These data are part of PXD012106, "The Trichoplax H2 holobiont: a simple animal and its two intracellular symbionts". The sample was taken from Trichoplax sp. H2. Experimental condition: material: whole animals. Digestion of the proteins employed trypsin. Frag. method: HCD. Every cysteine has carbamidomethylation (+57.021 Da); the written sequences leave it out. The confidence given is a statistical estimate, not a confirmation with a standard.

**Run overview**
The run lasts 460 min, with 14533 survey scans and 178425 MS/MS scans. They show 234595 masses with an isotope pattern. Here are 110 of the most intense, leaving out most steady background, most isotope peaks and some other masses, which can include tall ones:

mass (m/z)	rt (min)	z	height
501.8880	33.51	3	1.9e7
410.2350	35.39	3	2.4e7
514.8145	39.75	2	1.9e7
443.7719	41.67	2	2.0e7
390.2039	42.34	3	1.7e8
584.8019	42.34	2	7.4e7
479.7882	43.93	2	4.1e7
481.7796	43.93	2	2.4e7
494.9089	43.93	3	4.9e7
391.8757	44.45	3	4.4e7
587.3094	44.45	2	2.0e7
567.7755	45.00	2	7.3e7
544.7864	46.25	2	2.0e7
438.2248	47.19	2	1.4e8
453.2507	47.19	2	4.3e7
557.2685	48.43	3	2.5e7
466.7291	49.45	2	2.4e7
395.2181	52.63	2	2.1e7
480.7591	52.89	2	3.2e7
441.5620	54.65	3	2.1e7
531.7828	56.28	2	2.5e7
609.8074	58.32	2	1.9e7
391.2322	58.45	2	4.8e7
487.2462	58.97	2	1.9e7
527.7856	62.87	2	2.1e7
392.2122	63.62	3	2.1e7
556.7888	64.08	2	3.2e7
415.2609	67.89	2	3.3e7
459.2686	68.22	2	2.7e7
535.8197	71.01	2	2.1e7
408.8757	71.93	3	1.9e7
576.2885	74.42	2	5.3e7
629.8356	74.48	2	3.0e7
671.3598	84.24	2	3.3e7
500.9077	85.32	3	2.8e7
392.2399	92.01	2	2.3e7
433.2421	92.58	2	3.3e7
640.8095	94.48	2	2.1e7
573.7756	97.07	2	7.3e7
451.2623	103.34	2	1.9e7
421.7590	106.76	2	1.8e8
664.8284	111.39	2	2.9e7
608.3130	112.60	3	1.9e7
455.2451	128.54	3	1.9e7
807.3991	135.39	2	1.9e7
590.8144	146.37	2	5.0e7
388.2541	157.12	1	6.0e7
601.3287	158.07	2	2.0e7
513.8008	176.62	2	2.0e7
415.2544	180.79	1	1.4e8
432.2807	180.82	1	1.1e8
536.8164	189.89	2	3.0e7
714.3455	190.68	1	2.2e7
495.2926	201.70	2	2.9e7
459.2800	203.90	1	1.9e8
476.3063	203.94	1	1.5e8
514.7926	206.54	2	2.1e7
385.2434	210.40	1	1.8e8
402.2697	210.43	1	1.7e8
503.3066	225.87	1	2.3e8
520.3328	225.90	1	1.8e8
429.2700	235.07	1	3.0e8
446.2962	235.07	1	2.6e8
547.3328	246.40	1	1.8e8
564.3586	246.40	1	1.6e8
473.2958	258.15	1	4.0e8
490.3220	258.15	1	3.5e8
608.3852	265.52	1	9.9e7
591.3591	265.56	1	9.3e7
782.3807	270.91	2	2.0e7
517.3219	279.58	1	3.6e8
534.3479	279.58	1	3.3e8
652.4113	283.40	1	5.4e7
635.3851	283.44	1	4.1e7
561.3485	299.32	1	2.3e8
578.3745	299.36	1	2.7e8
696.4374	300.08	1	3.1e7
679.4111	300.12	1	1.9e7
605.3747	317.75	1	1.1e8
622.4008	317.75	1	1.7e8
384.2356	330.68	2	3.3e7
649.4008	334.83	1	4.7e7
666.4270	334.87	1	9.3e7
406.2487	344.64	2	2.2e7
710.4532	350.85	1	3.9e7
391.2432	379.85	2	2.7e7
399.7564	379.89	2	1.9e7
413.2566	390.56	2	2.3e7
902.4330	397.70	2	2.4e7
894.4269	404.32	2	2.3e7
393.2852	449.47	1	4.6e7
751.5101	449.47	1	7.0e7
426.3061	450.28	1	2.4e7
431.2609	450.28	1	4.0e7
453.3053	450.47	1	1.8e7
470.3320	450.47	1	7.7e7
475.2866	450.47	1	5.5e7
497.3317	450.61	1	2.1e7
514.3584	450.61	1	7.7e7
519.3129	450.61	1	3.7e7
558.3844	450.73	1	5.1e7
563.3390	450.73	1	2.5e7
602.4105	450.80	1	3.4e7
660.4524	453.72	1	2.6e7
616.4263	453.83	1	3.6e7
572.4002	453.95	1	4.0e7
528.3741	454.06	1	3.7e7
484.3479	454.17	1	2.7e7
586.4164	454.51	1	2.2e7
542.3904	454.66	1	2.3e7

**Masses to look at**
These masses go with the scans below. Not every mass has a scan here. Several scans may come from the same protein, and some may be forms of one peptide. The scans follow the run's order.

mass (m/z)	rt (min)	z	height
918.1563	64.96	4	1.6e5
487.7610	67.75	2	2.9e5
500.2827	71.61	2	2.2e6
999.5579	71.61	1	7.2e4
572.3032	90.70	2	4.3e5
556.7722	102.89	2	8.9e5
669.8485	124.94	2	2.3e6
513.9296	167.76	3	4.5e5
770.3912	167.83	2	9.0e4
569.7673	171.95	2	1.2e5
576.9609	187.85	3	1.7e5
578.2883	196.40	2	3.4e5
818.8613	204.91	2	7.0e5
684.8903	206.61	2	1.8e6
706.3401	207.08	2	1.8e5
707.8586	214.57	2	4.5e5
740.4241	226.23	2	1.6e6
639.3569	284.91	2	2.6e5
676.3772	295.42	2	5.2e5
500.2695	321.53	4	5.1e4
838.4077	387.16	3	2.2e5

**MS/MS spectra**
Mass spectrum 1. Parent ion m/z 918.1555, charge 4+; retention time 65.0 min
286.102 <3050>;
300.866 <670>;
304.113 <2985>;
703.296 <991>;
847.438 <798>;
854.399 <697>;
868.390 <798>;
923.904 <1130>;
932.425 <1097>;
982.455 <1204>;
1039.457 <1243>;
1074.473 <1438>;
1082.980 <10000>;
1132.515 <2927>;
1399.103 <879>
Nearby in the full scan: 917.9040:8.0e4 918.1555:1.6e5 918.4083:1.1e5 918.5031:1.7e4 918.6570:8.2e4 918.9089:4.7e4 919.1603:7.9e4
Assignment: SESLSNQQDSSNQVSDVQEQDDSKADGNNESAKK picked at isotope +1 (prob. 55%); alternatively none of these (prob. 45%)
Source protein: Uncharacterized protein (TRIADDRAFT_64182, B3S4P9, Trichoplax adhaerens), if the peptide is right
Fragment ions:
mz,ion
1082.980,y(20) 2+
286.102,b(3)-H2O
304.113,b(3)
1132.515,y(21) 2+
1074.473,y(20)-NH3 2+
1039.457,y(19) 2+
923.904,y(17)-NH3 2+
932.425,y(17) 2+
868.390,y(16) 2+

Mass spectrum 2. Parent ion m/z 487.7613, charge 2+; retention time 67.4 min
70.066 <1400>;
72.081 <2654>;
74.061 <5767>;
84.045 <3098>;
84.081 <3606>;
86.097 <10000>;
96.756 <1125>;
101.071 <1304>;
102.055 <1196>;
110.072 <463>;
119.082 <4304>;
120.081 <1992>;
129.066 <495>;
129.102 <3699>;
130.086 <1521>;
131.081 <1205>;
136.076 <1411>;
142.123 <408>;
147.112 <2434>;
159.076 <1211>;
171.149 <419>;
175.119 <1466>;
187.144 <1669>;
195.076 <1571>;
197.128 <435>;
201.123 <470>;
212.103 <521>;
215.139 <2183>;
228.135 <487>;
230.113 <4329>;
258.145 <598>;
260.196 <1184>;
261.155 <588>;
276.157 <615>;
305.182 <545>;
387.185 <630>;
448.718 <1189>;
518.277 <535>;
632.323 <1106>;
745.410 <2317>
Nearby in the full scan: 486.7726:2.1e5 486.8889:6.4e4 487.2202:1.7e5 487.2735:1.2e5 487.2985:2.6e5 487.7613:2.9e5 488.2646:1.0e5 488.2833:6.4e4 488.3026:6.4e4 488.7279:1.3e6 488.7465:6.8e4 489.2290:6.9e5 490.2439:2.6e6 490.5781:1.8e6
Assignment: TQINIEEK (prob. 99%)
Source protein: Uncharacterized protein (TRIADDRAFT_64182, B3S4P9, Trichoplax adhaerens)
Fragment ions:
mz,ion
86.097,Imm-L/I
74.061,a(1)
230.113,b(2)
129.102,y(1)-H2O
84.081,Imm-K-NH3
84.045,Imm-E-H2O
147.112,y(1)
745.410,y(6)
130.086,y(1)-NH3
101.071,Imm-Q
102.055,Imm-E
632.323,y(5)
387.185,y(3)-H2O
276.157,y(2)
258.145,y(2)-H2O
518.277,y(4)
212.103,b(2)-H2O
228.135,IN internal

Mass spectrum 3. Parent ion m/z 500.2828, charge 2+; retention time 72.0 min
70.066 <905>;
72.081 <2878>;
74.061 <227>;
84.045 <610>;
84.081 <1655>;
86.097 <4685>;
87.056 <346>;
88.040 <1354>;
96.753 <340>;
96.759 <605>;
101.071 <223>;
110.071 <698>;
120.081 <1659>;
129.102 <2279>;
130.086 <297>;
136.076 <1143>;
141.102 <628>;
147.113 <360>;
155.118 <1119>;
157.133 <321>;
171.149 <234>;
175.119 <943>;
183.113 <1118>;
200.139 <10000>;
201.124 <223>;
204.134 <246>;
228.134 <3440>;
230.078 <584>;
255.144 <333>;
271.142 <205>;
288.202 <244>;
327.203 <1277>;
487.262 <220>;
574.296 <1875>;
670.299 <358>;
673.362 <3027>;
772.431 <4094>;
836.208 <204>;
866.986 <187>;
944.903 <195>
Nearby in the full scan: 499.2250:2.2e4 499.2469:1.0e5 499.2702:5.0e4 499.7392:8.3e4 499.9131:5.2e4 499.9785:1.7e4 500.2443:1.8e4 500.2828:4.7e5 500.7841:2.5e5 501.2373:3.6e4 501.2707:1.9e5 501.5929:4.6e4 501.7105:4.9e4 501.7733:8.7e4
Assignment: NIVVSNTPR (prob. 99%)
Source protein: Glyoxylate reductase/hydroxypyruvate reductase (TRIADDRAFT_63420, B3SAF7, Trichoplax adhaerens)
Fragment ions:
mz,ion
200.139,a(2)
86.097,Imm-L/I
772.431,y(7)
228.134,b(2)
673.362,y(6)
72.081,Imm-V
574.296,y(5)
327.203,b(3)
175.119,y(1)
70.066,Imm-P
87.056,a(1)
255.144,y(2)-NH3
74.061,Imm-T
487.262,y(4)

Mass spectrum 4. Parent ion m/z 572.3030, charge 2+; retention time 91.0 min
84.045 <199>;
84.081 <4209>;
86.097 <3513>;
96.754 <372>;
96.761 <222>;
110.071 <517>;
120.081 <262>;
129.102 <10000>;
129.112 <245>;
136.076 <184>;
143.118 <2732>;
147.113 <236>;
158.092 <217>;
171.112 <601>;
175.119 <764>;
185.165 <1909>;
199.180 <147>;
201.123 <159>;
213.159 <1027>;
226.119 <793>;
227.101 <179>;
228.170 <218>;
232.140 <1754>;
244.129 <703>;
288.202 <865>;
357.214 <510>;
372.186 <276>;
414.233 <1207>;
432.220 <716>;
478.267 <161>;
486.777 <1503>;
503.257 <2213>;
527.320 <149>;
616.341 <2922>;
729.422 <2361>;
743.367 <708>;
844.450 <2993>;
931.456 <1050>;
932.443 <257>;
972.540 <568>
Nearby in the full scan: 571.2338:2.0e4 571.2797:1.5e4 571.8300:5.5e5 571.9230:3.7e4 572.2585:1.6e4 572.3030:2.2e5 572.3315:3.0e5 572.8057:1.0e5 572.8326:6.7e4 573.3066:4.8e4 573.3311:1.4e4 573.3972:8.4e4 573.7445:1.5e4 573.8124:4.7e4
Assignment: IVTSPDQDIR (prob. 90%)
Source protein: Cytochrome P450 (TRIADDRAFT_56953, B3RX09, Trichoplax adhaerens)
Fragment ions:
mz,ion
86.097,Imm-L/I
185.165,a(2)
213.159,b(2)
288.202,y(2)
175.119,y(1)
743.367,y(6)
372.186,y(6) 2+
129.112,Imm-R
158.092,y(1)-NH3
84.045,Imm-Q-NH3
Likely co-fragmented peptide: AVKDIIAAEGR (2+), giving b(2) 171.112, y(2) 232.140, b(4) 414.233, y(4) 432.220, y(5) 503.257, b(5) 527.320, y(6) 616.341, y(7) 729.422, y(8) 844.450, y(9) 972.540

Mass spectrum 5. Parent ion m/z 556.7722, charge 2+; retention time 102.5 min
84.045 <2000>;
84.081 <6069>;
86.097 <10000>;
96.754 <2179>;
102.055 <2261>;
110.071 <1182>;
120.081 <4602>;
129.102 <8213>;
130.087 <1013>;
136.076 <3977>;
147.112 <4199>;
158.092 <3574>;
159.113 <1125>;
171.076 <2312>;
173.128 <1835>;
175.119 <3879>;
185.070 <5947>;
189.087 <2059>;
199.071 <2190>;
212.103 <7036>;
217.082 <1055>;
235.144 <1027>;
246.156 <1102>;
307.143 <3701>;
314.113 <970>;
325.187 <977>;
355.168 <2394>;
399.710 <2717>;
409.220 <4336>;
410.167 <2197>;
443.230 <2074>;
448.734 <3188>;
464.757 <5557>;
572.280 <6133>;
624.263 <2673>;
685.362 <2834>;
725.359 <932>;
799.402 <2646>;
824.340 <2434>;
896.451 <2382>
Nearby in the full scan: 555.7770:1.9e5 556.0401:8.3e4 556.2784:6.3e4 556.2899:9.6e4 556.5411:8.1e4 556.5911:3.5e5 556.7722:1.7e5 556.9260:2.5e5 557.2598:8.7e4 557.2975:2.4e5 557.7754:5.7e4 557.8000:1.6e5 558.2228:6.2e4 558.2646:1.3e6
Assignment: ESPNLYYAR (prob. 99%)
Source protein: Uncharacterized protein (TRIADDRAFT_64182, B3S4P9, Trichoplax adhaerens)
Fragment ions:
mz,ion
86.097,Imm-L/I
212.103,PN internal
572.280,y(4)
409.220,y(3)
136.076,Imm-Y
175.119,y(1)
158.092,y(1)-NH3
448.734,y(7) 2+
685.362,y(5)
799.402,y(6)
896.451,y(7)
102.055,a(1)
410.167,b(4)-H2O
199.071,b(2)-H2O
189.087,a(2)
84.045,Imm-E-H2O
246.156,y(2)
217.082,b(2)
325.187,PNL internal

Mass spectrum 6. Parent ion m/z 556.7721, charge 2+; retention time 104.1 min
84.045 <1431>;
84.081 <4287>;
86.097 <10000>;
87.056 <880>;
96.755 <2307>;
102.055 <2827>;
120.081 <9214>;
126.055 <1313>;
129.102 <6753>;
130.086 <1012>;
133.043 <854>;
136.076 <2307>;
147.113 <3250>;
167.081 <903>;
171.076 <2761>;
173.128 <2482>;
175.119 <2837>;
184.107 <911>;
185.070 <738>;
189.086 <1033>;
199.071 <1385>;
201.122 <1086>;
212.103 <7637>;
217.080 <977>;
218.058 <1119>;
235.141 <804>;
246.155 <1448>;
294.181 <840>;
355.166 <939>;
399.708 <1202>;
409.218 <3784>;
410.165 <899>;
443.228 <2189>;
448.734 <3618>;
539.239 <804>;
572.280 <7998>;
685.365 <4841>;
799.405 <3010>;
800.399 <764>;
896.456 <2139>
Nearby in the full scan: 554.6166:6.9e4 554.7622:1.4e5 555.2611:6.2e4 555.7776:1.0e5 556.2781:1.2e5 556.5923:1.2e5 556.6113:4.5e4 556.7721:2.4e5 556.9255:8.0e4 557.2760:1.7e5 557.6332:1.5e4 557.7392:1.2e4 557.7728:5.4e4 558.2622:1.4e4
The same precursor as scan 5, but 2 min later. The peaks in common include that scan's y(1), y(2), y(3), y(4), y(5), y(6), y(7) and y(7) 2+.
Assignment: ESPNLYYAR (prob. 99%)
Source protein: Uncharacterized protein (TRIADDRAFT_64182, B3S4P9, Trichoplax adhaerens)
Fragment ions:
mz,ion
86.097,Imm-L/I
572.280,y(4)
212.103,PN internal
685.365,y(5)
409.218,y(3)
448.734,y(7) 2+
799.405,y(6)
175.119,y(1)
102.055,a(1)
136.076,Imm-Y
896.456,y(7)
246.155,y(2)
84.045,Imm-E-H2O
199.071,b(2)-H2O
189.086,a(2)
217.080,b(2)
184.107,PN-CO internal
410.165,b(4)-H2O
87.056,Imm-N

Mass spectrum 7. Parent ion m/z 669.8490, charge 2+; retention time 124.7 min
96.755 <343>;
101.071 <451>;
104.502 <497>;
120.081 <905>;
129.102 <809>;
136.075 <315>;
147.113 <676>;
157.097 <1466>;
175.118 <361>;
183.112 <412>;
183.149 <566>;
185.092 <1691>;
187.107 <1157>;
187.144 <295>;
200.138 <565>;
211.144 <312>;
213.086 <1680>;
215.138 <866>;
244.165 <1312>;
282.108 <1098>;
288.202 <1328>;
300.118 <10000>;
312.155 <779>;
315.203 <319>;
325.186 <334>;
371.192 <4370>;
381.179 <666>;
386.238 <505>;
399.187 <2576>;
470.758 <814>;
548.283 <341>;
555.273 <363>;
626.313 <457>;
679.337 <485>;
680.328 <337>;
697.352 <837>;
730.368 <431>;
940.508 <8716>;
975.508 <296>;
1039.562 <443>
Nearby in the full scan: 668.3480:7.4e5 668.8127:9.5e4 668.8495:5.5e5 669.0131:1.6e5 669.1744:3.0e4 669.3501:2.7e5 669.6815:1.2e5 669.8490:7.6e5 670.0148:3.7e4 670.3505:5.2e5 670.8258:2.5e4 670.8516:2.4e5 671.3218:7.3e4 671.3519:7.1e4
Assignment: SPDVPINTEAAPK (prob. 99%)
Source protein: Uncharacterized protein (TRIADDRAFT_64182, B3S4P9, Trichoplax adhaerens)
Fragment ions:
mz,ion
300.118,b(3)
940.508,y(9)
371.192,a(4)
399.187,b(4)
185.092,b(2)
213.086,PD internal
157.097,a(2)
244.165,y(2)
282.108,b(3)-H2O
470.758,y(9) 2+
129.102,y(1)-H2O
312.155,PDV internal
147.113,y(1)
381.179,b(4)-H2O
183.149,PI-CO internal
386.238,y(4)
626.313,PINTEA internal
730.368,y(7)
555.273,PINTE internal
325.186,PIN internal
315.203,y(3)
211.144,PI internal

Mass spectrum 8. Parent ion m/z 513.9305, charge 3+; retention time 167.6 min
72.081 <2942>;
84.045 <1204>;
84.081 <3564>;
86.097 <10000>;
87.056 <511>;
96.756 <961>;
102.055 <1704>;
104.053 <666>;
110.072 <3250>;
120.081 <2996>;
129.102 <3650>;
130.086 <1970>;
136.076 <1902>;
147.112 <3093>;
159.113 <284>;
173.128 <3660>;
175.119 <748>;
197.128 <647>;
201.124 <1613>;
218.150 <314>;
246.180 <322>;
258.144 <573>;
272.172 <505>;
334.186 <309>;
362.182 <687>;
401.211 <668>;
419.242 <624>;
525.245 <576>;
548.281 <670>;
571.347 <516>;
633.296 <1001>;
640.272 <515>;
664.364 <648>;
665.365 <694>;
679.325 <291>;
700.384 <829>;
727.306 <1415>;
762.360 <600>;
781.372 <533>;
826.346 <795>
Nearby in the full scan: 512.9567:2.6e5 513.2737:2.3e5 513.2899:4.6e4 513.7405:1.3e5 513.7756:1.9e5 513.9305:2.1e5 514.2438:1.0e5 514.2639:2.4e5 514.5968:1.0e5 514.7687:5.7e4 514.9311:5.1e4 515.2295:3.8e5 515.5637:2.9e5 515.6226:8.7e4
Assignment: KIESLELSDCFAK (prob. 99%)
Source protein: Uncharacterized protein (TRIADDRAFT_64182, B3S4P9, Trichoplax adhaerens)
Fragment ions:
mz,ion
86.097,Imm-L/I
129.102,y(1)-H2O
84.081,Imm-K-NH3
147.112,y(1)
120.081,Imm-F
130.086,y(1)-NH3
102.055,Imm-E
201.124,y(2)-NH3
727.306,y(6)
84.045,Imm-E-H2O
700.384,b(6)
525.245,y(4)
571.347,b(5)
640.272,y(5)
218.150,y(2)

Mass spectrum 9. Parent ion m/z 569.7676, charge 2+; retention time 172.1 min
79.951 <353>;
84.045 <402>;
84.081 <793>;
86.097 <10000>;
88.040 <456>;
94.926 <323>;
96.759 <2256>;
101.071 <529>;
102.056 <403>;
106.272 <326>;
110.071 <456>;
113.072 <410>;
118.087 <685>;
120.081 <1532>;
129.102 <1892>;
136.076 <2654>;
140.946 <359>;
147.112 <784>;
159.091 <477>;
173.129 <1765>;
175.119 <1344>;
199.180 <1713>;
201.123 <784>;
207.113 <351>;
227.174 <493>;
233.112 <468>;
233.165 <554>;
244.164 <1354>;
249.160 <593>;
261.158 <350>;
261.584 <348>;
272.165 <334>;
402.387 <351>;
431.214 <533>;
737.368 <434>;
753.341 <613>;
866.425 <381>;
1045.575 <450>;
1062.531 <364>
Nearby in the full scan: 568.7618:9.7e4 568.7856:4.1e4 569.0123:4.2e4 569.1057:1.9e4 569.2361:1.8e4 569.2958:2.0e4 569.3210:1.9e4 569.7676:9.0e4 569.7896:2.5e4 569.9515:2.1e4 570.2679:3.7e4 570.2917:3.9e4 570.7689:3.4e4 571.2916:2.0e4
Assignment: unidentified

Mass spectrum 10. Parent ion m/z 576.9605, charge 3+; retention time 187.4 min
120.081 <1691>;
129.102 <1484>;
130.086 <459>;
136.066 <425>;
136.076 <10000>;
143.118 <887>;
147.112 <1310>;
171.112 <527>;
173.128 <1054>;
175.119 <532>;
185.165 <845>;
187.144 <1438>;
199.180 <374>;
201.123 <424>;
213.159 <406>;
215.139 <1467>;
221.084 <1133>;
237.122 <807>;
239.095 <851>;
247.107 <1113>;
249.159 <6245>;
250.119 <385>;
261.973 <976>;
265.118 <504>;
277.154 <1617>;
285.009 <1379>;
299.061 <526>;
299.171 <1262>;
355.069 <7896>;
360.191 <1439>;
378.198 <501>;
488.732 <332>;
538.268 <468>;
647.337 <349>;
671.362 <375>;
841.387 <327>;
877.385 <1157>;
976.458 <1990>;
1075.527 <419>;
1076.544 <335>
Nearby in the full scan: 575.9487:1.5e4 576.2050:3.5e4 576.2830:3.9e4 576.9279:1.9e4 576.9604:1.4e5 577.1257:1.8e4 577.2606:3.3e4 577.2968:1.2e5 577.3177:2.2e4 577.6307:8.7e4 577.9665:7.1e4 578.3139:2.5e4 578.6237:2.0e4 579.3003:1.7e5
Assignment: YLYTLVVDDGEKADK (prob. 90%)
Source protein: Large ribosomal subunit protein eL38 (TRIADDRAFT_63143, B3S9I1, Trichoplax adhaerens)
Fragment ions:
mz,ion
136.076,Imm-Y
249.159,a(2)
976.458,y(9)
277.154,b(2)
129.102,y(1)-H2O
215.139,TL internal
187.144,TL-CO internal
147.112,y(1)
877.385,y(8)
247.107,YT-H2O internal
185.165,LV-CO internal
237.122,YT-CO internal
265.118,YT internal
538.268,y(10) 2+
130.086,y(1)-NH3
1075.527,y(10)
213.159,LV internal
647.337,y(6)
488.732,y(9) 2+

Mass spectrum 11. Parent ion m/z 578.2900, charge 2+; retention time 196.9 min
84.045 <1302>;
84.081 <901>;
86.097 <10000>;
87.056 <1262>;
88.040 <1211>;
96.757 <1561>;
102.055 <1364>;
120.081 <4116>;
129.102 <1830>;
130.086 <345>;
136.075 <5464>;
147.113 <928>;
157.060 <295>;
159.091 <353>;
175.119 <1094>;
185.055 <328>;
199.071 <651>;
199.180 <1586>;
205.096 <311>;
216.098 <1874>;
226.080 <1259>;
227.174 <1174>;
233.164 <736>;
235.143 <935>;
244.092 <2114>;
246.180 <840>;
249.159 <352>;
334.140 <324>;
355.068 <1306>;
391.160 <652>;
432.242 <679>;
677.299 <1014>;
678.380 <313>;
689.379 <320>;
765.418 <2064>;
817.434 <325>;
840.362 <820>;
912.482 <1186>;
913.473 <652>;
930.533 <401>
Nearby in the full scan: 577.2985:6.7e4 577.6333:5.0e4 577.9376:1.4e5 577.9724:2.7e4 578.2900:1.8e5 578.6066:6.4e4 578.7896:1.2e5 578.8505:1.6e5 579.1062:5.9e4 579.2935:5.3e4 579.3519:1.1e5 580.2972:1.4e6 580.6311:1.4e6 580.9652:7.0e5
Assignment: NEFSVFGEVK (prob. 99%)
Source protein: Uncharacterized protein (TRIADDRAFT_64182, B3S4P9, Trichoplax adhaerens)
Fragment ions:
mz,ion
120.081,Imm-F
244.092,b(2)
765.418,y(7)
216.098,a(2)
129.102,y(1)-H2O
102.055,Imm-E
84.045,Imm-E-H2O
87.056,a(1)
226.080,b(2)-H2O
912.482,y(8)
147.113,y(1)
84.081,Imm-K-NH3
246.180,y(2)
432.242,y(4)
391.160,b(3)
130.086,y(1)-NH3
334.140,FGE internal
678.380,y(6)

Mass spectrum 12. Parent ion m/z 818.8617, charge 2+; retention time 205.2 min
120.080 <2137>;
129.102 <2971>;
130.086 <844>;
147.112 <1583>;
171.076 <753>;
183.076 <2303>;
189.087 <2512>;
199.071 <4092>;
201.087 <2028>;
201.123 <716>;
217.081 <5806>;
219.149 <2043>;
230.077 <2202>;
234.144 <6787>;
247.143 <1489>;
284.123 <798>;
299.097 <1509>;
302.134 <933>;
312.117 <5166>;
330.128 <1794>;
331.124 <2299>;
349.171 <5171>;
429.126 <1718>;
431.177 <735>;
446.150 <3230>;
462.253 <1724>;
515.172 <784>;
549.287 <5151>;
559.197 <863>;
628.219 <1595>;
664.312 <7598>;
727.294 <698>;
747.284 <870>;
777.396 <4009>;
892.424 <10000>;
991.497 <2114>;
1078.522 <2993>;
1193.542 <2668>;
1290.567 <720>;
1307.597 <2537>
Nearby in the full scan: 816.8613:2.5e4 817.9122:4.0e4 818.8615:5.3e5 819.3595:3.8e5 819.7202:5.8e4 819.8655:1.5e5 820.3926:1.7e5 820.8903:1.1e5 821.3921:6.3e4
Assignment: [Acetyl]-ASENDSVDIDSLDSK (prob. 99%)
Source protein: Uncharacterized protein (TRIADDRAFT_64182, B3S4P9, Trichoplax adhaerens)
Fragment ions:
mz,ion
892.424,y(8)
664.312,y(6)
234.144,y(2)
217.081,SE internal
349.171,y(3)
312.117,b(3)-H2O
549.287,y(5)
199.071,SE-H2O internal
777.396,y(7)
446.150,SEND internal
1078.522,y(10)
129.102,y(1)-H2O
1193.542,y(11)
1307.597,y(12)
189.087,SE-CO internal
183.076,b(2)-H2O
331.124,SEN internal
230.077,ND internal
991.497,y(9)
201.087,b(2)
330.128,b(3)
462.253,y(4)
628.219,b(6)-H2O
147.112,y(1)
302.134,a(3)
559.197,b(5)
130.086,y(1)-NH3
431.177,DIDS internal
1290.567,y(12)-NH3
201.123,SL internal
727.294,b(7)-H2O

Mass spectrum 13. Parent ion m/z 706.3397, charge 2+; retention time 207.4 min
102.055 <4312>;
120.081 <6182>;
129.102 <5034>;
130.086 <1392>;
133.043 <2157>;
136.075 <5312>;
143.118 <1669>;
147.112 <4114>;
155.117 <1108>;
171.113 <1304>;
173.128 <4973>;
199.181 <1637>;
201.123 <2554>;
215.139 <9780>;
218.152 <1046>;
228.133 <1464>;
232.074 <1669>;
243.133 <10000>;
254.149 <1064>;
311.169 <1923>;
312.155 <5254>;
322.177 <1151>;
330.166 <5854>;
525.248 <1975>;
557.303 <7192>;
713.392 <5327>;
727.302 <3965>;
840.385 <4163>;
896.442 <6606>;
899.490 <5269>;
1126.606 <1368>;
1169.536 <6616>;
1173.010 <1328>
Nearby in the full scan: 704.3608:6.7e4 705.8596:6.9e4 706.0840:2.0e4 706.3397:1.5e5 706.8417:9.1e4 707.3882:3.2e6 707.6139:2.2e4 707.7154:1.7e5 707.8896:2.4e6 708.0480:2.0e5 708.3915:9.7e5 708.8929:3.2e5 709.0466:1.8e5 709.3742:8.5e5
Relative to scan 8, this peptide measures about 128.10 Da lighter. Recurring here: that scan's y(1), y(2), y(4) and y(6).
Assignment: IESLELSDCFAK (prob. 99%)
Source protein: Uncharacterized protein (TRIADDRAFT_64182, B3S4P9, Trichoplax adhaerens)
Fragment ions:
mz,ion
243.133,b(2)
215.139,a(2)
1169.536,y(10)
120.081,Imm-F
330.166,b(3)
312.155,b(3)-H2O
129.102,y(1)-H2O
102.055,Imm-E
840.385,y(7)
147.112,y(1)
727.302,y(6)
201.123,y(2)-NH3
133.043,Imm-C(cam)
525.248,y(4)
130.086,y(1)-NH3
218.152,y(2)

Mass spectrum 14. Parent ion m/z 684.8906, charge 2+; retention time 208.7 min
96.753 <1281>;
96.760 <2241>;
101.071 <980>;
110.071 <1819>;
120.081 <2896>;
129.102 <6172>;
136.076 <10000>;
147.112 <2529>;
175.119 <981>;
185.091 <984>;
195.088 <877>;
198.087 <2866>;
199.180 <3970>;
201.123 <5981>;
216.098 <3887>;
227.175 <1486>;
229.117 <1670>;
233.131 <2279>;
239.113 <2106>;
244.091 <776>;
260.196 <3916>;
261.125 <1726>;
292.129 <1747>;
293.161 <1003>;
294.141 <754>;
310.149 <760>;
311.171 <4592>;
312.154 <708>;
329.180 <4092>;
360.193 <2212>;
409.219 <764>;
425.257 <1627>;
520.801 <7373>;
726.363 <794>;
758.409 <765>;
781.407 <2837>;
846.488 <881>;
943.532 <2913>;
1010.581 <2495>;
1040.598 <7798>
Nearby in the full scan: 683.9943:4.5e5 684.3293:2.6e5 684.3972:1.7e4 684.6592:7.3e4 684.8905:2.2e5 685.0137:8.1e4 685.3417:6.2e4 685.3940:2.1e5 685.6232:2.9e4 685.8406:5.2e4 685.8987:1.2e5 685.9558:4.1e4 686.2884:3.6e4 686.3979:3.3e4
Assignment: QSLPPGLTVTDIK (prob. 99%)
Source protein: Large ribosomal subunit protein eL38 (TRIADDRAFT_63143, B3S9I1, Trichoplax adhaerens)
Fragment ions:
mz,ion
1040.598,y(10)
520.801,y(10) 2+
129.102,y(1)-H2O
201.123,SL internal
311.171,b(3)-H2O
329.180,b(3)
260.196,y(2)
216.098,b(2)
943.532,y(9)
198.087,b(2)-H2O
147.112,y(1)
229.117,DI internal
101.071,a(1)
846.488,y(8)
312.154,b(3)-NH3

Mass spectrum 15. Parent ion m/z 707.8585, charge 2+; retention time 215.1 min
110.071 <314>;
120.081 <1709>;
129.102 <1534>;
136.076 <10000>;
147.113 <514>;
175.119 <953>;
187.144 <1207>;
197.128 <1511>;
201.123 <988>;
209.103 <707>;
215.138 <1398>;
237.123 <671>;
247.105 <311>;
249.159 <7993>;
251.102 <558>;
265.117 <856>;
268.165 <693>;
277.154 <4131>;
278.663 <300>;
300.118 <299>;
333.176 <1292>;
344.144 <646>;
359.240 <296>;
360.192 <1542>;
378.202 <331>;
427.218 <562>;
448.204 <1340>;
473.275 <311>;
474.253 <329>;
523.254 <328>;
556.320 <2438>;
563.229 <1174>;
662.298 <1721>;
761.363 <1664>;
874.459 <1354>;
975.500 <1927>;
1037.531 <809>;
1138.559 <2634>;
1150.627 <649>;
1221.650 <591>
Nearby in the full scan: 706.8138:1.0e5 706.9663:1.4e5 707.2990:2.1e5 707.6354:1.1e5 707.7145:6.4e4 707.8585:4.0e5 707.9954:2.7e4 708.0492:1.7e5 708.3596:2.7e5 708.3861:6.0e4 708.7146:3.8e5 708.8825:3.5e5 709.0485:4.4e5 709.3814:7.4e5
Against scan 10, this peptide measures about 314.16 Da lighter. The peaks in common include scan 10's b(2) and y(1). Shifted by that mass: scan 10's y(6) to 333.176 (y(3) here), y(8) to 563.229 (y(5) here), y(9) to 662.298 (y(6) here), y(10) to 761.363 (y(7) here).
Assignment: YLYTLVVDDGEK (prob. 99%)
Source protein: Large ribosomal subunit protein eL38 (TRIADDRAFT_63143, B3S9I1, Trichoplax adhaerens)
Fragment ions:
mz,ion
136.076,Imm-Y
249.159,a(2)
277.154,b(2)
1138.559,y(10)
975.500,y(9)
662.298,y(6)
761.363,y(7)
360.192,LYT-H2O internal
129.102,y(1)-H2O
197.128,TL-H2O internal
215.138,TL internal
874.459,y(8)
448.204,y(4)
333.176,y(3)
187.144,TL-CO internal
563.229,y(5)
265.117,YT internal
237.123,YT-CO internal
147.113,y(1)
378.202,LYT internal
523.254,b(4)-H2O
247.105,YT-H2O internal

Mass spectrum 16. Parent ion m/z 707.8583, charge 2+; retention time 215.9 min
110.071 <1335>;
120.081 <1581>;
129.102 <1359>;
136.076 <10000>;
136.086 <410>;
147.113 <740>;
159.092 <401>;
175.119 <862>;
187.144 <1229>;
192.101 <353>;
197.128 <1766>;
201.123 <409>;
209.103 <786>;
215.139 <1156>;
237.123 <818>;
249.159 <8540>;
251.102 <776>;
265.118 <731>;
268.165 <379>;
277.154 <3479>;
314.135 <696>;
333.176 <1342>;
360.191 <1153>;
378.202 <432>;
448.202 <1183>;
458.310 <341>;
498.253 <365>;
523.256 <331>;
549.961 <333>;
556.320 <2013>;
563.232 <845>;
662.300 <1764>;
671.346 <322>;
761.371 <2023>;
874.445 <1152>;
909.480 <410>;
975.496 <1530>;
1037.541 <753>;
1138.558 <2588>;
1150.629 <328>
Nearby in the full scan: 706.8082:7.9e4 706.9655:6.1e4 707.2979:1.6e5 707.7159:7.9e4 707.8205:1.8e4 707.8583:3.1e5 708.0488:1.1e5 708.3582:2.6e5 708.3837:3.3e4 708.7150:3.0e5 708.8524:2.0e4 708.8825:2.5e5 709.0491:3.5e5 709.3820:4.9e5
The same precursor as scan 15. Recurring here: scan 15's y(3), y(4), y(5), y(6), y(7), y(8), y(9) and y(10).
Assignment: YLYTLVVDDGEK (prob. 99%)
Source protein: Large ribosomal subunit protein eL38 (TRIADDRAFT_63143, B3S9I1, Trichoplax adhaerens)
Fragment ions:
mz,ion
136.076,Imm-Y
249.159,a(2)
277.154,b(2)
1138.558,y(10)
761.371,y(7)
197.128,TL-H2O internal
662.300,y(6)
975.496,y(9)
129.102,y(1)-H2O
333.176,y(3)
187.144,TL-CO internal
448.202,y(4)
215.139,TL internal
360.191,LYT-H2O internal
874.445,y(8)
563.232,y(5)
237.123,YT-CO internal
147.113,y(1)
265.118,YT internal
378.202,LYT internal
523.256,b(4)-H2O

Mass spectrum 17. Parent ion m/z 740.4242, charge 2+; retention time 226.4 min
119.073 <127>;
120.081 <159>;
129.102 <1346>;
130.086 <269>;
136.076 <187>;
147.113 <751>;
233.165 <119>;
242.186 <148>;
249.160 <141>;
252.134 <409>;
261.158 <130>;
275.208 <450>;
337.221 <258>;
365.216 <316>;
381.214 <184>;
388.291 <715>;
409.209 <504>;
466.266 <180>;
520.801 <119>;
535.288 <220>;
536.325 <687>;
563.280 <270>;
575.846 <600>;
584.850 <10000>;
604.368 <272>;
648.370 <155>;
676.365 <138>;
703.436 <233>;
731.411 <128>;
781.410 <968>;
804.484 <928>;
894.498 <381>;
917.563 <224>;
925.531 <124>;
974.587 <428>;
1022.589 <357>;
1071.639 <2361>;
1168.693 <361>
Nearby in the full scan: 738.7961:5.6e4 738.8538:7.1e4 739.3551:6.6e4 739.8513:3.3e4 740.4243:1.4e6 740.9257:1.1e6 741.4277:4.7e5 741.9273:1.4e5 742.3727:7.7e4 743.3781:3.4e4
Assignment: [Gln->pyro-Glu]-QSLPPGLTVTDIKK (prob. 99%)
Source protein: Large ribosomal subunit protein eL38 (TRIADDRAFT_63143, B3S9I1, Trichoplax adhaerens)
Fragment ions:
mz,ion
584.850,y(11) 2+
1071.639,y(10)
129.102,y(1)-H2O
804.484,y(7)
147.113,y(1)
388.291,y(3)
536.325,y(10) 2+
575.846,y(11)-H2O 2+
409.209,b(4)
275.208,y(2)
974.587,y(9)
252.134,PPG internal
1168.693,y(11)
365.216,LPPG internal
604.368,y(5)
563.280,b(6)
130.086,y(1)-NH3
703.436,y(6)
917.563,y(8)
535.288,a(6)
381.214,a(4)
466.266,PPGLT internal
648.370,a(7)
242.186,IK internal
676.365,b(7)
731.411,p-H2O 2+

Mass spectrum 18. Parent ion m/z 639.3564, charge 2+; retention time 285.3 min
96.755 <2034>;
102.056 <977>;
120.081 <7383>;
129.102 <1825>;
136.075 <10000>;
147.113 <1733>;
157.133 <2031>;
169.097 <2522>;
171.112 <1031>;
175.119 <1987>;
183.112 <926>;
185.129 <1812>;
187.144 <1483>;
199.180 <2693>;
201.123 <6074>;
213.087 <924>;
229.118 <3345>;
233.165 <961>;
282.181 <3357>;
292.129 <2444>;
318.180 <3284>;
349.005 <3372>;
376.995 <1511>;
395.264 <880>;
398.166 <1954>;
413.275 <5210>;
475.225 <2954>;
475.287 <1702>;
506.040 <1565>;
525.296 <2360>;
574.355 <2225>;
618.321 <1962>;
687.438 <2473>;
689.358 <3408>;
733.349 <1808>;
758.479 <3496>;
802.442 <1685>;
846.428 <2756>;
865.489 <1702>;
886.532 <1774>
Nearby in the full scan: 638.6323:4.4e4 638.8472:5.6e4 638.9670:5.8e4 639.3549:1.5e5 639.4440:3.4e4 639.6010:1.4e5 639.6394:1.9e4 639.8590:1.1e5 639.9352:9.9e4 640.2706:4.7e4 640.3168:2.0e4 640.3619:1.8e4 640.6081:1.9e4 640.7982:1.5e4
Assignment: DLYQALVSGAIK (prob. 99%)
Source protein: Glyoxylate reductase/hydroxypyruvate reductase (TRIADDRAFT_63420, B3SAF7, Trichoplax adhaerens)
Fragment ions:
mz,ion
136.075,Imm-Y
201.123,a(2)
758.479,y(8)
229.118,b(2)
687.438,y(7)
525.296,y(10) 2+
574.355,y(6)
129.102,y(1)-H2O
886.532,y(9)
147.113,y(1)
475.287,y(5)

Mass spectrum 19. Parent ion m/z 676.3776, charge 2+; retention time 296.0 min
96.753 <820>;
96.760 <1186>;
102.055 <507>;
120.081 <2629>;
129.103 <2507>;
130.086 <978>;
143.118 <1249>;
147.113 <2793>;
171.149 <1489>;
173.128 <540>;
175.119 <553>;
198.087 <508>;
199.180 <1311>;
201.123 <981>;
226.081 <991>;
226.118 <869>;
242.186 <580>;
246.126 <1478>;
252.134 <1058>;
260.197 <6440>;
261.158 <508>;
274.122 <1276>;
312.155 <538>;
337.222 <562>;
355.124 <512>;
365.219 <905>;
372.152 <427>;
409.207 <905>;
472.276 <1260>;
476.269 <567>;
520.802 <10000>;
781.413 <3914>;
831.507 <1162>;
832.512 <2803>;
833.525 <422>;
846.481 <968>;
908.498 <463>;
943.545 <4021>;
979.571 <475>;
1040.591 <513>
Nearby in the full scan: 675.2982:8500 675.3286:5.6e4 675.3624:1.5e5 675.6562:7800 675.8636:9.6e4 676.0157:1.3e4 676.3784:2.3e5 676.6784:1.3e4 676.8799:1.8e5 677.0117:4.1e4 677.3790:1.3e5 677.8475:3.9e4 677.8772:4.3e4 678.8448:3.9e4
Compared with scan 14, the neutral mass is about 17.03 Da lighter. Recurring here: that scan's y(1), y(2), y(9), y(10) and y(10) 2+. Shifted by that mass: scan 14's b(3) to 312.155.
Assignment: [Gln->pyro-Glu]-QSLPPGLTVTDIK (prob. 99%)
Source protein: Large ribosomal subunit protein eL38 (TRIADDRAFT_63143, B3S9I1, Trichoplax adhaerens)
Fragment ions:
mz,ion
520.802,y(10) 2+
260.197,y(2)
943.545,y(9)
147.113,y(1)
129.103,y(1)-H2O
472.276,y(9) 2+
252.134,PPG internal
201.123,SL internal
130.086,y(1)-NH3
365.219,LPPG internal
409.207,b(4)
242.186,y(2)-H2O
476.269,y(4)
173.128,SL-CO internal
312.155,b(3)
1040.591,y(10)

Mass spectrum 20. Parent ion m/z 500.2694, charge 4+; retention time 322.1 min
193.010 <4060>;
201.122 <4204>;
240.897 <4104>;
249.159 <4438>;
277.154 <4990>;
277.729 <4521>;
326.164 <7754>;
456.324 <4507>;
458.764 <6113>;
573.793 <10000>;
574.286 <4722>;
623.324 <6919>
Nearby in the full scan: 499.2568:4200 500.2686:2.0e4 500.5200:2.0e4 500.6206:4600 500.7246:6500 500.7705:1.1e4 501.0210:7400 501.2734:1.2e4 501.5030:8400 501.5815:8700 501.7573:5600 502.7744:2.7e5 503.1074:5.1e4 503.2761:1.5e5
Assignment: YLYTLVVDDGEKADKLR (prob. 90%)
Source protein: Large ribosomal subunit protein eL38 (TRIADDRAFT_63143, B3S9I1, Trichoplax adhaerens)
Fragment ions:
mz,ion
573.793,y(10) 2+
623.324,y(11) 2+
458.764,y(8) 2+
277.154,b(2)
249.159,a(2)

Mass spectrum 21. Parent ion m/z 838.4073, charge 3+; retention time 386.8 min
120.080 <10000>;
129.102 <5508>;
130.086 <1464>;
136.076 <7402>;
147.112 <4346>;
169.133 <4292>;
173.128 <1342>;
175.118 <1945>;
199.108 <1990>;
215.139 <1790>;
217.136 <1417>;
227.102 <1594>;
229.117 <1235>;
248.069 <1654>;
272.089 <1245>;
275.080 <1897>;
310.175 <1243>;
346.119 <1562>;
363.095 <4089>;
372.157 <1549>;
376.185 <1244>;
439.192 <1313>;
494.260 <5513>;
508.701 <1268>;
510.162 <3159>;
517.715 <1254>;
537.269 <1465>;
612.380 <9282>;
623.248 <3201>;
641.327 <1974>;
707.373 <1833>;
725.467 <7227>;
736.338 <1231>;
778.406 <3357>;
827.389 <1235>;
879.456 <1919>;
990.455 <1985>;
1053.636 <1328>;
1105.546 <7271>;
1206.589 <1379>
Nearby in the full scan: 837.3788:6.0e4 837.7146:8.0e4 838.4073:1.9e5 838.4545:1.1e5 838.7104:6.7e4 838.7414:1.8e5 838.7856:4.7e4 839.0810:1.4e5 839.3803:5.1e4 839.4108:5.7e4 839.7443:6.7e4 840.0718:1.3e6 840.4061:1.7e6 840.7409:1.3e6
Assignment: SCDFIIINCALTPETAGLFNEK (prob. 99%)
Source protein: Glyoxylate reductase/hydroxypyruvate reductase (TRIADDRAFT_63420, B3SAF7, Trichoplax adhaerens)
Fragment ions:
mz,ion
120.080,Imm-F
1105.546,y(10)
129.102,y(1)-H2O
147.112,y(1)
363.095,b(3)
778.406,y(7)
623.248,b(5)
510.162,b(4)
879.456,y(8)
707.373,y(6)
248.069,b(2)
346.119,NCA internal
537.269,y(4)
130.086,y(1)-NH3
1206.589,y(11)
376.185,DFI internal
736.338,b(6)

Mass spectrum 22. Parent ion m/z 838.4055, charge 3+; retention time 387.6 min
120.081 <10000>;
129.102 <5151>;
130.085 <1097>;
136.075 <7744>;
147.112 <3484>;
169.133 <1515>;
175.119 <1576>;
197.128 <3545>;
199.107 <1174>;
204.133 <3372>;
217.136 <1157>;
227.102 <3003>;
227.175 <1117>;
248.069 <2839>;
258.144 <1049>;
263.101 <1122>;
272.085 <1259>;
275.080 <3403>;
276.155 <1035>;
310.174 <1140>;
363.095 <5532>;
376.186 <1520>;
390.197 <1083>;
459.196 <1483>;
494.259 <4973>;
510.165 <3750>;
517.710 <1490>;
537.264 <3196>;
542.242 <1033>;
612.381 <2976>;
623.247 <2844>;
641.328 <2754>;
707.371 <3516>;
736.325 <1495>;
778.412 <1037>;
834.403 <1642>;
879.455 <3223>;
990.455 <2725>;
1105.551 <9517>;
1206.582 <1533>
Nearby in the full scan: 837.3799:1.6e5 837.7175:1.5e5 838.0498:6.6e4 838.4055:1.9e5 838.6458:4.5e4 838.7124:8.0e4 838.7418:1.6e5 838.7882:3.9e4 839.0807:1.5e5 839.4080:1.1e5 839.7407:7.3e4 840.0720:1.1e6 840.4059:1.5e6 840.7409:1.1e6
The same precursor as scan 21. The peaks in common include that scan's b(5), b(6), y(1), y(4), y(6), y(7), y(8) and y(10).
Assignment: SCDFIIINCALTPETAGLFNEK (prob. 99%)
Source protein: Glyoxylate reductase/hydroxypyruvate reductase (TRIADDRAFT_63420, B3SAF7, Trichoplax adhaerens)
Fragment ions:
mz,ion
120.081,Imm-F
1105.551,y(10)
363.095,b(3)
129.102,y(1)-H2O
510.165,b(4)
707.371,y(6)
147.112,y(1)
275.080,NC internal
879.455,y(8)
537.264,y(4)
227.102,PE internal
623.247,b(5)
248.069,b(2)
376.186,DFI internal
736.325,b(6)
199.107,TP internal
263.101,DF internal
227.175,II internal
130.085,y(1)-NH3
390.197,y(3)
258.144,y(2)-H2O
778.412,y(7)
276.155,y(2)

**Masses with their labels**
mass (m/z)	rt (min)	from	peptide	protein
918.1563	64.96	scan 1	SESLSNQQDSSNQVSDVQEQDDSKADGNNESAKK picked at isotope +1 (uncertain)	Uncharacterized protein (B3S4P9), if the peptide is right
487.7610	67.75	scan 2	TQINIEEK	Uncharacterized protein (B3S4P9)
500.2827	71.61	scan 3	NIVVSNTPR	Glyoxylate reductase/hydroxypyruvate reductase (B3SAF7)
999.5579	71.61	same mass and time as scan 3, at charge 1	NIVVSNTPR	Glyoxylate reductase/hydroxypyruvate reductase (B3SAF7)
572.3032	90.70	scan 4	IVTSPDQDIR	Cytochrome P450 (B3RX09)
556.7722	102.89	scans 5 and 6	ESPNLYYAR	Uncharacterized protein (B3S4P9)
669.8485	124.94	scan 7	SPDVPINTEAAPK	Uncharacterized protein (B3S4P9)
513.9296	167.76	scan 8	KIESLELSDCFAK	Uncharacterized protein (B3S4P9)
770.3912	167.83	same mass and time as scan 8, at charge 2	KIESLELSDCFAK	Uncharacterized protein (B3S4P9)
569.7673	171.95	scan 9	no label	-
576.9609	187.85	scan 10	YLYTLVVDDGEKADK	Large ribosomal subunit protein eL38 (B3S9I1)
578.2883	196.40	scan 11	NEFSVFGEVK	Uncharacterized protein (B3S4P9)
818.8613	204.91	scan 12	[Acetyl]-ASENDSVDIDSLDSK	Uncharacterized protein (B3S4P9)
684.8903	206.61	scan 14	QSLPPGLTVTDIK	Large ribosomal subunit protein eL38 (B3S9I1)
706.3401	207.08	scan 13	IESLELSDCFAK	Uncharacterized protein (B3S4P9)
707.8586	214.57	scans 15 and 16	YLYTLVVDDGEK	Large ribosomal subunit protein eL38 (B3S9I1)
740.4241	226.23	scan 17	[Gln->pyro-Glu]-QSLPPGLTVTDIKK	Large ribosomal subunit protein eL38 (B3S9I1)
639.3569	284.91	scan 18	DLYQALVSGAIK	Glyoxylate reductase/hydroxypyruvate reductase (B3SAF7)
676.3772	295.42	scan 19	[Gln->pyro-Glu]-QSLPPGLTVTDIK	Large ribosomal subunit protein eL38 (B3S9I1)
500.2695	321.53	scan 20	YLYTLVVDDGEKADKLR	Large ribosomal subunit protein eL38 (B3S9I1)
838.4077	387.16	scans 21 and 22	SCDFIIINCALTPETAGLFNEK	Glyoxylate reductase/hydroxypyruvate reductase (B3SAF7)

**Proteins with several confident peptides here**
- Scans 2, 5, 6, 7, 8, 11, 12 and 13: 7 peptides of Uncharacterized protein (TRIADDRAFT_64182, B3S4P9, Trichoplax adhaerens). These scans cover residues 2-16, 70-82, 123-131, 260-272, 335-344 and 380-387 of its 432 residues. Scan 1 may belong here too.
- Scans 3, 18, 21 and 22: 3 peptides of Glyoxylate reductase/hydroxypyruvate reductase (TRIADDRAFT_63420, B3SAF7, Trichoplax adhaerens). These scans cover residues 102-110, 204-225 and 249-260 of its 324 residues.
- Scans 10, 14, 15, 16, 17, 19 and 20: 5 peptides of Large ribosomal subunit protein eL38 (TRIADDRAFT_63143, B3S9I1, Trichoplax adhaerens). These scans cover residues 41-71 of its 73 residues.